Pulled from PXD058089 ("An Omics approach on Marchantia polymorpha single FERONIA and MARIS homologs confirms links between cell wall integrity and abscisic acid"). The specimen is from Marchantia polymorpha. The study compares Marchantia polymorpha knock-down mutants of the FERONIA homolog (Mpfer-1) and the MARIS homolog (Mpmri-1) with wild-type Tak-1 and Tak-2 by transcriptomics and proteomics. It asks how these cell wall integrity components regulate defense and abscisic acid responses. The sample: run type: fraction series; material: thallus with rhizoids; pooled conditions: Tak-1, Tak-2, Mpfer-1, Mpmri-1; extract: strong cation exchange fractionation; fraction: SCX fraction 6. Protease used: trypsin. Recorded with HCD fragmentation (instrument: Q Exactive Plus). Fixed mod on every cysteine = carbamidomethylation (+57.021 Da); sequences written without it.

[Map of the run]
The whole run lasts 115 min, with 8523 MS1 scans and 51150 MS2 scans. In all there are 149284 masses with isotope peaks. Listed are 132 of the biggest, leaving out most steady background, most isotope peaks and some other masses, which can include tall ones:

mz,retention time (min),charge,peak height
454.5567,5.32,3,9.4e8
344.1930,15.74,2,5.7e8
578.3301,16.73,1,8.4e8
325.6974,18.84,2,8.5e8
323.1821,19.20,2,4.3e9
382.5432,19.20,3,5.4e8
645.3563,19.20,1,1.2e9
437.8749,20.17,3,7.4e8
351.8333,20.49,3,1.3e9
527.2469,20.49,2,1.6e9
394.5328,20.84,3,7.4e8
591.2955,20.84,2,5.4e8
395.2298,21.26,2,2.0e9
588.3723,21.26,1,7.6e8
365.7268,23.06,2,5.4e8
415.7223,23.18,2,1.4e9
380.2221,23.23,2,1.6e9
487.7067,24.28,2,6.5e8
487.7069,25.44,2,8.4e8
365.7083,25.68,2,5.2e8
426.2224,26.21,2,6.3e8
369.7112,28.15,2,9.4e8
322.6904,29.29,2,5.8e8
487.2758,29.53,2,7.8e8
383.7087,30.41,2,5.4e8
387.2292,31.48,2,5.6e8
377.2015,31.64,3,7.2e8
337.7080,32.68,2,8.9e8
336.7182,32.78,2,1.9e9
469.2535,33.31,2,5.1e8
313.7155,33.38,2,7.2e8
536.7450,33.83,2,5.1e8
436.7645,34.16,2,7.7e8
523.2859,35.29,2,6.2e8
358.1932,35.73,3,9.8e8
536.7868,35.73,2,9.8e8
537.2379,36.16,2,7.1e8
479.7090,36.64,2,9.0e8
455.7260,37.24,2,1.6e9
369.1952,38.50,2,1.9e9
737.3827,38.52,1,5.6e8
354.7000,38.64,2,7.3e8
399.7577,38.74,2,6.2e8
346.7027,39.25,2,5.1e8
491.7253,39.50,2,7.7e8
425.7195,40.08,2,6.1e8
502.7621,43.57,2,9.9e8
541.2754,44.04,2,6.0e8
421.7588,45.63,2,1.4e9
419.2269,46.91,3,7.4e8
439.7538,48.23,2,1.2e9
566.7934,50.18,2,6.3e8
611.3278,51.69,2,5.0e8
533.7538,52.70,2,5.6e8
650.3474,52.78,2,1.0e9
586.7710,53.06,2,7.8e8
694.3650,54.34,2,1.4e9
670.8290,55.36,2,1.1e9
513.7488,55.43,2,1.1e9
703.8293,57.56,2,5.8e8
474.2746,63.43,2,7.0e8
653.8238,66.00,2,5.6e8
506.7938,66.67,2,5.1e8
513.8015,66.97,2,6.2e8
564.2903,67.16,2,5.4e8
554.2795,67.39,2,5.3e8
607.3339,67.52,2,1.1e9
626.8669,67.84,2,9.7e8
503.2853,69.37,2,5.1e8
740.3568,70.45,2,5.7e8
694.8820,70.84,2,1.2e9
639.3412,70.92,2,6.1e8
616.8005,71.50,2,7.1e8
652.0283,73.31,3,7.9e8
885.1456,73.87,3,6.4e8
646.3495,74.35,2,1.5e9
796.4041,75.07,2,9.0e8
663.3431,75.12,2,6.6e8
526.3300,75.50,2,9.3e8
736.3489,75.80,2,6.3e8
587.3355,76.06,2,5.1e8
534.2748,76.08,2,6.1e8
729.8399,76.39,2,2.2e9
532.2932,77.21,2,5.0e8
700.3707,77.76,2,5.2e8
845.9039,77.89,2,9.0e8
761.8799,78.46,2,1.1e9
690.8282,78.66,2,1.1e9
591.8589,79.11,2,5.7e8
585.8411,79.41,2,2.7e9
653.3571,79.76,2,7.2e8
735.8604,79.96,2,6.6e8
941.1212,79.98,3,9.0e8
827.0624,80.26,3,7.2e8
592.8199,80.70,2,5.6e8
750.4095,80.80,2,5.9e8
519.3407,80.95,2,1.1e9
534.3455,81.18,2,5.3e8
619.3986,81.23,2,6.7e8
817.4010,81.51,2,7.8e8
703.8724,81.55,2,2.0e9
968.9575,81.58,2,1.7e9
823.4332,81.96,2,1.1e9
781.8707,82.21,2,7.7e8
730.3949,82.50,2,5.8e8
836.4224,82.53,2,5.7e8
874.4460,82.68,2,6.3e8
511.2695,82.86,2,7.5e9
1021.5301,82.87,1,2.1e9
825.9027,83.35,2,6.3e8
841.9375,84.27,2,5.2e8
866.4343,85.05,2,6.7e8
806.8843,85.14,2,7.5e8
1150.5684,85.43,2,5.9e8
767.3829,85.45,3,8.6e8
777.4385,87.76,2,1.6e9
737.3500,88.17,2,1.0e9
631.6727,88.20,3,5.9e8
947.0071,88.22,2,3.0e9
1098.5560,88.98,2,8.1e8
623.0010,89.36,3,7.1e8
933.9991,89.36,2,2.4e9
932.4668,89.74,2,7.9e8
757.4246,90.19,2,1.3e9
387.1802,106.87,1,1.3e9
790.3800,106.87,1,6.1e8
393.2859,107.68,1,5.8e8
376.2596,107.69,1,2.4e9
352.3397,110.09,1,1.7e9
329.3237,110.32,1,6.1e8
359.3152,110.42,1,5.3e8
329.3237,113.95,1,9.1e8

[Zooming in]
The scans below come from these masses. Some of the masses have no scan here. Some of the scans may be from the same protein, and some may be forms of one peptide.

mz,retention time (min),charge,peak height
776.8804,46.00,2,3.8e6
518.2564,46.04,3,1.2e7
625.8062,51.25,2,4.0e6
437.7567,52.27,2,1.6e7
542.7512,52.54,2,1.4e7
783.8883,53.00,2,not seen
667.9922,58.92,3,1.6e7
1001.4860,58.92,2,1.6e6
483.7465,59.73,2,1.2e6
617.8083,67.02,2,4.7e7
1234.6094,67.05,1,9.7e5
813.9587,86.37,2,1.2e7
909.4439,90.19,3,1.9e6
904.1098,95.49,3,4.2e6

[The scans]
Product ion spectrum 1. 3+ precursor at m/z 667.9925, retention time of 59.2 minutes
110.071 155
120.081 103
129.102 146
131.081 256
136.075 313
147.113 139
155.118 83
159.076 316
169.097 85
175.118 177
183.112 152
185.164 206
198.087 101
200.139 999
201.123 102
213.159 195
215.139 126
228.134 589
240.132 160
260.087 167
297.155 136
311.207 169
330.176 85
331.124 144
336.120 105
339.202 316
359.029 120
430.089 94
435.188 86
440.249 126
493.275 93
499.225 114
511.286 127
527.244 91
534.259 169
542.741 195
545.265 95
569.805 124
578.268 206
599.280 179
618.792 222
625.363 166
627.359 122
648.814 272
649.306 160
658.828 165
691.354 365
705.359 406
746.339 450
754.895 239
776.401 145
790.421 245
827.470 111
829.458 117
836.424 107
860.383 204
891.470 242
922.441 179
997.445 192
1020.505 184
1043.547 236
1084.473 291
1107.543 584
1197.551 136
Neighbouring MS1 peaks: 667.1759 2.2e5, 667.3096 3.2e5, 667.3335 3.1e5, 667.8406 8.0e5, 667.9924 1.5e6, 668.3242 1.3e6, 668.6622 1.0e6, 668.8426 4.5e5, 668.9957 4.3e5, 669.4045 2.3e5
Peptide matches:
#1 ASGDYVIVISHNPDNGTSR - very high
From: a variant or close relative of Ribosomal protein L2 C-terminal domain-containing protein (AXG93_3114s1150, A0A176WA27)
Peak identities:
746.339	y7+
705.359	y13++
159.076	b2+
136.075	Imm-Y
1084.473	y10+
648.814	y12++
131.081	a2+
754.895	y14++
860.383	y8+
542.741	y10++
997.445	y9+
922.441	y17++
599.280	y11++
175.118	y1+
534.259	y5+
260.087	SGD internal
110.071	Imm-H
331.124	b4+
1197.551	y11+
499.225	y9++
836.424	y15++
336.120	GDY internal
198.087	b3-H2O+
435.188	GDYV internal

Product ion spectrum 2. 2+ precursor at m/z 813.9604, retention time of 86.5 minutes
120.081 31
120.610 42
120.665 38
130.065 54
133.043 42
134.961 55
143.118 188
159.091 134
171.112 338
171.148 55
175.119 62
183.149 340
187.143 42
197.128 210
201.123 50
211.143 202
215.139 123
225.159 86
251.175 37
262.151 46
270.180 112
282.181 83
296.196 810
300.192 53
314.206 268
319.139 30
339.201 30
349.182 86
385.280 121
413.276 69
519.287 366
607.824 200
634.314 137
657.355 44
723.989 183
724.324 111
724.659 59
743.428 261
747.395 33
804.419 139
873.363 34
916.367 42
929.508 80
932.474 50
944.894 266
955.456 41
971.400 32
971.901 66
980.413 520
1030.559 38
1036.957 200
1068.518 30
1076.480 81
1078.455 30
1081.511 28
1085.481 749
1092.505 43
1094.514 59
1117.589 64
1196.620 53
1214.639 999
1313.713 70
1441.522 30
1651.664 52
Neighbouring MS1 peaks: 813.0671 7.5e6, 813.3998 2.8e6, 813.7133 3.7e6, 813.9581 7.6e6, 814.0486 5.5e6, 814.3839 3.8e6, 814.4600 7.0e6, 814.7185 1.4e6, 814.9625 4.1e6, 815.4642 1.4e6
Peptide matches:
#1 ITVVPSTWPASEVLK - very high
From: Carbamoyl phosphate synthase small chain, chloroplastic (AXG93_3846s1130, A0A176VJ68)
Peak identities:
1214.639	y11+
296.196	b3-H2O+
314.206	b3+
743.428	y7+
197.128	b2-H2O+
607.824	y11++
159.091	Imm-W
215.139	b2+
385.280	a4+
282.181	TVV-H2O internal
929.508	y8+
1313.713	y12+
413.276	b4+
1117.589	y10+
300.192	TVV internal
1196.620	y11-H2O+
657.355	y12++
187.143	a2+
1030.559	y9+

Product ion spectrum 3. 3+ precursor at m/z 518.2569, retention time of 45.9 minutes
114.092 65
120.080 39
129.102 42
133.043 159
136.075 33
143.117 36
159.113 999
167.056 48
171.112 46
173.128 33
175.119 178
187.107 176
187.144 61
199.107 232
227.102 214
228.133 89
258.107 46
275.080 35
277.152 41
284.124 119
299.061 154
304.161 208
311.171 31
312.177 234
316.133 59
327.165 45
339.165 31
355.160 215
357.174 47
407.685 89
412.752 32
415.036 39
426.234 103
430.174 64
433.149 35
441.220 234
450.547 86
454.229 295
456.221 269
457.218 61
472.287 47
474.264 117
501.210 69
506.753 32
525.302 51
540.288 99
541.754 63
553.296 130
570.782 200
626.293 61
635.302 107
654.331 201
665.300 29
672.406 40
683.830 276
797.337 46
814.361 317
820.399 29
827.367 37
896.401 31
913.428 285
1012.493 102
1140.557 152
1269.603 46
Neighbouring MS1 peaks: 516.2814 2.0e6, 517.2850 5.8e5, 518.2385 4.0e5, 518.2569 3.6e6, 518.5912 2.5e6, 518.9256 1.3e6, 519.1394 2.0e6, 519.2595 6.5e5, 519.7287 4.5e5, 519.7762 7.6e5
Peptide matches:
#1 SVPEGAVVCNVEHR - very high
From: a variant or close relative of Ribosomal protein L2 C-terminal domain-containing protein (AXG93_3114s1150, A0A176WA27)
Peak identities:
159.113	a2+
814.361	y6+
454.229	PEGAV internal
913.428	y7+
683.830	y12++
456.221	y12+++
312.177	y2+
441.220	y3+
199.107	PE-CO internal
355.160	PEGA internal
227.102	PE internal
654.331	y5+
570.782	y10++
175.119	y1+
187.107	b2+
133.043	Imm-C(cam)
1140.557	y10+
553.296	PEGAVV internal
284.124	PEG internal
635.302	y11++
1012.493	y8+
540.288	y4+
228.133	GAV internal
407.685	y6++
626.293	y11-H2O++
457.218	y7++
357.174	EGAV internal
1269.603	y11+
797.337	y6-NH3+
171.112	AV internal
258.107	EGA internal
143.117	AV-CO internal
275.080	CN internal
506.753	y8++
896.401	y7-NH3+

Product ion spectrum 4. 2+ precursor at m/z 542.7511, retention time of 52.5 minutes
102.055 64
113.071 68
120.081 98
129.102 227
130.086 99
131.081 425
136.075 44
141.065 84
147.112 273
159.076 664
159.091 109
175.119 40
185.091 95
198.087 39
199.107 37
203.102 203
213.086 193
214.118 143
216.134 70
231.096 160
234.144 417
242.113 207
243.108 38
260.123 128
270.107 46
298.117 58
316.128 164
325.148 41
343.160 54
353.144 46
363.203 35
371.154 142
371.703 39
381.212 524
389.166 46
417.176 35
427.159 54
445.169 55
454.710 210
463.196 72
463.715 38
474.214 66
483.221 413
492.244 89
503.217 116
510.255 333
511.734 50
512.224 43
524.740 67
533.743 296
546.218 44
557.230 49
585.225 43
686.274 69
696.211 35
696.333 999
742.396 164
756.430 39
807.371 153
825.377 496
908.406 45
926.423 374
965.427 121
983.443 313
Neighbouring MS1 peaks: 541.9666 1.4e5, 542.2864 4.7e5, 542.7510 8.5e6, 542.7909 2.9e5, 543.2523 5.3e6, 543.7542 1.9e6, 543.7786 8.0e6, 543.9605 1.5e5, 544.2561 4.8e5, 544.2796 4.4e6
Peptide matches:
#1 TGTEWEFSK - very high
From: Carbamoyl phosphate synthase small chain, chloroplastic (AXG93_3846s1130, A0A176VJ68)
Peak identities:
696.333	y5+
159.076	b2+
381.212	y3+
825.377	y6+
131.081	a2+
234.144	y2+
483.221	y8-H2O++
926.423	y7+
510.255	y4+
983.443	y8+
533.743	parent-H2O++
147.112	y1+
129.102	y1-H2O+
454.710	y7-H2O++
242.113	b3-H2O+
203.102	TE-CO internal
213.086	TE-H2O internal
316.128	EW internal
231.096	TE internal
807.371	y6-H2O+
371.154	b4-H2O+
260.123	b3+
965.427	y8-H2O+
159.091	Imm-W
130.086	y1-NH3+
120.081	Imm-F
492.244	y4-H2O+
141.065	b2-H2O+
463.196	WEF internal
216.134	y2-H2O+
686.274	b6-H2O+
102.055	Imm-E
298.117	EW-H2O internal
445.169	EWE internal
427.159	EWE-H2O internal
557.230	b5-H2O+
389.166	b4+
908.406	y7-H2O+
546.218	TEWE internal
463.715	y7++
417.176	TEW internal
363.203	y3-H2O+

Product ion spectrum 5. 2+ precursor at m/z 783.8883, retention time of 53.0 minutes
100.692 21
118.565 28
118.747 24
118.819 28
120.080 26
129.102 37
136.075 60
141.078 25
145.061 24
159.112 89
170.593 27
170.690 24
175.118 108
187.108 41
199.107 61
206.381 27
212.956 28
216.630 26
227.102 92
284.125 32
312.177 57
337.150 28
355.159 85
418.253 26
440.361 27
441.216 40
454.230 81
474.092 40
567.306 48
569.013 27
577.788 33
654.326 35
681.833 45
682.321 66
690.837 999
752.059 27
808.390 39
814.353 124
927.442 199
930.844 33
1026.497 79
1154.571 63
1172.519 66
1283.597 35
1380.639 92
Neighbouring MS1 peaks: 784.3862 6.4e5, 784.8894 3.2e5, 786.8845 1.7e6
Peptide matches:
#1 SVPEGAVICNVEHR - very high
From: Ribosomal protein L2 C-terminal domain-containing protein (AXG93_3114s1150, A0A176WA27)
Peak identities:
690.837	y12++
927.442	y7+
814.353	y6+
175.118	y1+
227.102	PE internal
1380.639	y12+
159.112	a2+
355.159	PEGA internal
454.230	PEGAV internal
1026.497	y8+
682.321	y12-NH3++
1154.571	y10+
199.107	PE-CO internal
312.177	y2+
681.833	y12-H2O++
187.108	b2+
441.216	y3+
1283.597	y11+
654.326	y5+
577.788	y10++
284.125	PEG internal

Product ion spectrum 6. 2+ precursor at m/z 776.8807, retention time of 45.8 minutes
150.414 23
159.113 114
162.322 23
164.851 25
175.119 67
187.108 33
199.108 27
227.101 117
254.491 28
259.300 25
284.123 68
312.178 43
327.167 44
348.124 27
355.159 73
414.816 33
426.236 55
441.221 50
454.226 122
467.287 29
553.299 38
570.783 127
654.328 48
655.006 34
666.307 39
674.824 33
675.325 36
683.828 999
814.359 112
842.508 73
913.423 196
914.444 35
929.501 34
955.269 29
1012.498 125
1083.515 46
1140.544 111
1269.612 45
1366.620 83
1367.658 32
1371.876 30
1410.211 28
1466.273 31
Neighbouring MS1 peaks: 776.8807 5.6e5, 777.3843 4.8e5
The same neutral mass as scan 3, in a different charge state and at about the same time. Shared peaks include scan 3's y5+, y6+, y7+, y8+, y10+, y10++, y11+ and y12++.
Peptide matches:
#1 SVPEGAVVCNVEHR - very high
From: a variant or close relative of Ribosomal protein L2 C-terminal domain-containing protein (AXG93_3114s1150, A0A176WA27)
Peak identities:
683.828	y12++
913.423	y7+
570.783	y10++
1012.498	y8+
454.226	PEGAV internal
227.101	PE internal
159.113	a2+
814.359	y6+
1140.544	y10+
355.159	PEGA internal
284.123	PEG internal
175.119	y1+
441.221	y3+
654.328	y5+
1083.515	y9+
1269.612	y11+
312.178	y2+
553.299	PEGAVV internal
675.325	y12-NH3++
674.824	y12-H2O++
187.108	b2+
199.108	PE-CO internal

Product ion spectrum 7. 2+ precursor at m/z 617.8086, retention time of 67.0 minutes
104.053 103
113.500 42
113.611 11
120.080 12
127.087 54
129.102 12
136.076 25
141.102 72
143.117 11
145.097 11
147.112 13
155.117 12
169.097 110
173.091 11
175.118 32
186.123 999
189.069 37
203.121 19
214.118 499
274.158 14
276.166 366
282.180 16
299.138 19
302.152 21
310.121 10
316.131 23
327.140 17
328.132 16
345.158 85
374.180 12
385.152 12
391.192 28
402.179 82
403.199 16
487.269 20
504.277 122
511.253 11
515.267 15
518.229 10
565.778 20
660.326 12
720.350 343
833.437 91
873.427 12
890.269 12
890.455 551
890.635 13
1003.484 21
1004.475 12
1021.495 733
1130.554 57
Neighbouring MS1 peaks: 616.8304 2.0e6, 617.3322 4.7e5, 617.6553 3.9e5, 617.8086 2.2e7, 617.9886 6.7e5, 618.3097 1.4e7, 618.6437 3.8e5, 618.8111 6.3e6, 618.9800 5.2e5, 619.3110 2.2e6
Peptide matches:
#1 NVMGITDIDTR - very high
From: Carbamoyl phosphate synthase small chain, chloroplastic (AXG93_3846s1130, A0A176VJ68)
Peak identities:
186.123	a2+
1021.495	y9+
890.455	y8+
214.118	b2+
276.166	y2+
720.350	y6+
504.277	y4+
104.053	Imm-M
833.437	y7+
345.158	b3+
402.179	b4+
189.069	MG internal
175.118	y1+
391.192	y3+
302.152	MGI internal
1003.484	y9-H2O+
487.269	a5+
328.132	b3-NH3+
403.199	MGIT internal
515.267	b5+
385.152	b4-NH3+
873.427	y8-NH3+
1004.475	y9-NH3+
511.253	y9++

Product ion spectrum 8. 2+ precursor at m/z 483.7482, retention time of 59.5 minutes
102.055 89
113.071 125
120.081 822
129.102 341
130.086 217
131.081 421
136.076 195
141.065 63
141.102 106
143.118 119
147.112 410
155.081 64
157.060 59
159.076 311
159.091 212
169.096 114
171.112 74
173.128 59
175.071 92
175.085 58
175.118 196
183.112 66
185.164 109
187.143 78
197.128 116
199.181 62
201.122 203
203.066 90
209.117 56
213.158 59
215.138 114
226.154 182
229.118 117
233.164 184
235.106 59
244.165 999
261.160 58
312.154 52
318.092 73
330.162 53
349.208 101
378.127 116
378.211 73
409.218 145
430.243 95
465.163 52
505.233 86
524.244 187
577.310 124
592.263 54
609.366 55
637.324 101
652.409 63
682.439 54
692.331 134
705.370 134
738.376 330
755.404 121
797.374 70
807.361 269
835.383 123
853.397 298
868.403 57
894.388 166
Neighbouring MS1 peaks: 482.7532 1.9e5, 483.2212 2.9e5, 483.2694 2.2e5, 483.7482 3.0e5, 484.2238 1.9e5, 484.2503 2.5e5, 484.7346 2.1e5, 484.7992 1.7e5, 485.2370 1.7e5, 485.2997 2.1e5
Peptide matches:
#1 IDTLDFSR - very high
From: Protein kinase domain-containing protein (Mp_4g01430, A0AAF6B564)
Peak identities:
120.081	Imm-F
738.376	y6+
853.397	y7+
201.122	a2+
175.118	y1+
524.244	y4+
409.218	y3+
835.383	y7-H2O+
229.118	b2+
637.324	y5+
330.162	b3+
312.154	b3-H2O+

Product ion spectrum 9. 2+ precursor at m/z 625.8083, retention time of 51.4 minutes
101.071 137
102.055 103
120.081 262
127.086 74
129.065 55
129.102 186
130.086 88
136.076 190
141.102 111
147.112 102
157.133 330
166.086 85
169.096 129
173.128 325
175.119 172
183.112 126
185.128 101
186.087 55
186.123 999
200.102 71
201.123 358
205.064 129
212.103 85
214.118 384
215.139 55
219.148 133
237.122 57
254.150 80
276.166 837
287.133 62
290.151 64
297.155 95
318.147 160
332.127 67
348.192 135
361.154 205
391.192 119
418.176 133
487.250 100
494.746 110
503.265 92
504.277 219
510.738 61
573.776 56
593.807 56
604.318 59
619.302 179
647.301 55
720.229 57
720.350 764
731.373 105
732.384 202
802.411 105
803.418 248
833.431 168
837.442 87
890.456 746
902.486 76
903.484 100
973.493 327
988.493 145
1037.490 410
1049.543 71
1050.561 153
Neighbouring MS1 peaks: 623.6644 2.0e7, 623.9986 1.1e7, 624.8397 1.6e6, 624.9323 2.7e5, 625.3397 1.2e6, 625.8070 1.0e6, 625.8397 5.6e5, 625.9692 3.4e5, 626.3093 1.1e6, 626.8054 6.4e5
Against scan 7, the neutral mass is about 16.00 Da heavier. Recurring here: that scan's b2+, y1+, y2+, y3+, y4+, y6+, y7+ and y8+. Shifted by that mass: scan 7's b3+ to 361.154, b4+ to 418.176, y9+ to 1037.490.
Peptide matches:
#1 NVM[+15.9949]GITDIDTR - very high
From: Carbamoyl phosphate synthase small chain, chloroplastic (AXG93_3846s1130, A0A176VJ68)
Peak identities:
186.123	a2+
276.166	y2+
720.350	y6+
890.456	y8+
1037.490	y9+
214.118	b2+
973.493	y9-CH4SO+
504.277	y4+
361.154	b3+
619.302	y5+
175.119	y1+
833.431	y7+
318.147	M[+15.9949]GI internal
418.176	b4+
205.064	M[+15.9949]G internal
391.192	y3+
487.250	y4-NH3+
297.155	b3-CH4SO+
510.738	y9-NH3++
593.807	parent-CH4SO++
215.139	IT internal

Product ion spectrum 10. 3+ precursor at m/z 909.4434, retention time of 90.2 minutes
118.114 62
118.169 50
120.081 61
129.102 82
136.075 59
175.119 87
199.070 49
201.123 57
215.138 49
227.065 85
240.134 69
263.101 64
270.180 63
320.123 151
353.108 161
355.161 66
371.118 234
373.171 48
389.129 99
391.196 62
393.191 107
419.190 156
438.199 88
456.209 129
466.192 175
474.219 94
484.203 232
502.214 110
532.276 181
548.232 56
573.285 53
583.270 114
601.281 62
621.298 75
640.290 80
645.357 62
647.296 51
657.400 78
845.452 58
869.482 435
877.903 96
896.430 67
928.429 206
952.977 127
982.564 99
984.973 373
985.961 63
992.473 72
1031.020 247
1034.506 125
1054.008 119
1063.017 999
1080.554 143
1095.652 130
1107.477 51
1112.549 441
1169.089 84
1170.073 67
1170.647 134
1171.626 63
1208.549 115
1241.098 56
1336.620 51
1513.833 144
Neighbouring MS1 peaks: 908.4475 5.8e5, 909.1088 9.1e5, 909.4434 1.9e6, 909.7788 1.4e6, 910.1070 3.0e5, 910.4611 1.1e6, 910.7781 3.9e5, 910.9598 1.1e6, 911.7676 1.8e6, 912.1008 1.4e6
Peptide matches:
#1 EDGSLVGVLTTDTTKTDEEILDM[+15.9949]AR at M+1 - very high
From: Carbamoyl phosphate synthase small chain, chloroplastic (AXG93_3846s1130, A0A176VJ68)
Peak identities:
1063.017	y19++
1112.549	y20++
984.973	y17++
1031.020	y19-CH4SO++
371.118	b4-H2O+
484.203	b5-H2O+
928.429	y16++
1080.554	y20-CH4SO++
952.977	y17-CH4SO++
1034.506	y18++
1054.008	y19-H2O++
1208.549	y10+
583.270	b6-H2O+
502.214	b5+
393.191	y3+
389.129	b4+
877.903	y15++
474.219	a5+
175.119	y1+
227.065	b2-H2O+
1169.089	y21++
640.290	b7-H2O+
621.298	y5+
992.473	y8+
896.430	y16-CH4SO++
270.180	LVG internal
601.281	b6+
201.123	SL internal
1241.098	y23++
573.285	a6+
1107.477	y9+
1336.620	y11+
215.138	LT internal
373.171	DGSL internal

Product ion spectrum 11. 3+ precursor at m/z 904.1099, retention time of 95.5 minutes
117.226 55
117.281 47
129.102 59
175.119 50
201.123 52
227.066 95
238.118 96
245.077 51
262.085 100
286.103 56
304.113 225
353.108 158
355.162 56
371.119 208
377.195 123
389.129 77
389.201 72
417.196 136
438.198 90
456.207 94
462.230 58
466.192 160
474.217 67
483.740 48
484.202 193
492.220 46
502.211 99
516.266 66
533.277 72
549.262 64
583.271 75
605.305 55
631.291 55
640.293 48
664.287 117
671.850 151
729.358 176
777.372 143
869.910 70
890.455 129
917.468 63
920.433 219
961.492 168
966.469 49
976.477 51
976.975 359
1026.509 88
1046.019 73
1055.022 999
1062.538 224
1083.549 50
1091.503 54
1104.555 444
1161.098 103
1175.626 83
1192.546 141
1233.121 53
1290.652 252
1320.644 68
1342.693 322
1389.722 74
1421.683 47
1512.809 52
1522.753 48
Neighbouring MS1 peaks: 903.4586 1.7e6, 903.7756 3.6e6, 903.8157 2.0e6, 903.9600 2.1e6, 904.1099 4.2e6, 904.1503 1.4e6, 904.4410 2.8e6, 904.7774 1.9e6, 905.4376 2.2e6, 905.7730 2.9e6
Peptide matches:
#1 EDGSLVGVLTTDTTKTDEEILDMAR at M+1 - very high
From: Carbamoyl phosphate synthase small chain, chloroplastic (AXG93_3846s1130, A0A176VJ68)
Peak identities:
1055.022	y19++
1104.555	y20++
976.975	y17++
920.433	y16++
371.119	b4-H2O+
484.202	b5-H2O+
1192.546	y10+
377.195	y3+
1161.098	y21++
502.211	b5+
227.066	b2-H2O+
1026.509	y18++
389.129	b4+
583.271	b6-H2O+
1046.019	y19-H2O++
869.910	y15++
1320.644	y11+
474.217	y4-H2O+
605.305	y5+
1091.503	y9+
1233.121	y23++
201.123	SL internal
245.077	b2+
976.477	y8+
175.119	y1+
1522.753	y13+
640.293	b7-H2O+
1421.683	y12+
492.220	y4+

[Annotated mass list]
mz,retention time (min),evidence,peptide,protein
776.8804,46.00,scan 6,SVPEGAVVCNVEHR,a variant or close relative of Ribosomal protein L2 C-terminal domain-containing protein (A0A176WA27)
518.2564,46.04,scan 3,SVPEGAVVCNVEHR,a variant or close relative of Ribosomal protein L2 C-terminal domain-containing protein (A0A176WA27)
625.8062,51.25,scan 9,NVM[+15.9949]GITDIDTR,"Carbamoyl phosphate synthase small chain, chloroplastic (A0A176VJ68)"
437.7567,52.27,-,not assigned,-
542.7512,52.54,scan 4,TGTEWEFSK,"Carbamoyl phosphate synthase small chain, chloroplastic (A0A176VJ68)"
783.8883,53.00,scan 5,SVPEGAVICNVEHR,Ribosomal protein L2 C-terminal domain-containing protein (A0A176WA27)
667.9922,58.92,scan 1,ASGDYVIVISHNPDNGTSR,a variant or close relative of Ribosomal protein L2 C-terminal domain-containing protein (A0A176WA27)
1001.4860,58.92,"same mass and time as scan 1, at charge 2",ASGDYVIVISHNPDNGTSR,a variant or close relative of Ribosomal protein L2 C-terminal domain-containing protein (A0A176WA27)
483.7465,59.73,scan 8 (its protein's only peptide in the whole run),IDTLDFSR,Protein kinase domain-containing protein (A0AAF6B564) (rests on one peptide)
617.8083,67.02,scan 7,NVMGITDIDTR,"Carbamoyl phosphate synthase small chain, chloroplastic (A0A176VJ68)"
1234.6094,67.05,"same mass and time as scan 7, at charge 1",NVMGITDIDTR,"Carbamoyl phosphate synthase small chain, chloroplastic (A0A176VJ68)"
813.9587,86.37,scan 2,ITVVPSTWPASEVLK,"Carbamoyl phosphate synthase small chain, chloroplastic (A0A176VJ68)"
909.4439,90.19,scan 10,EDGSLVGVLTTDTTKTDEEILDM[+15.9949]AR at M+1,"Carbamoyl phosphate synthase small chain, chloroplastic (A0A176VJ68)"
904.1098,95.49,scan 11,EDGSLVGVLTTDTTKTDEEILDMAR at M+1,"Carbamoyl phosphate synthase small chain, chloroplastic (A0A176VJ68)"

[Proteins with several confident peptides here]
- Scans 1, 3, 5 and 6: 3 peptides of Ribosomal protein L2 C-terminal domain-containing protein (AXG93_3114s1150, A0A176WA27) or of its close relatives.
- Scans 2, 4, 7, 9, 10 and 11: 4 peptides of Carbamoyl phosphate synthase small chain, chloroplastic (AXG93_3846s1130, A0A176VJ68). These scans cover residues 180-190, 198-222, 247-255 and 288-302 of its 453 residues.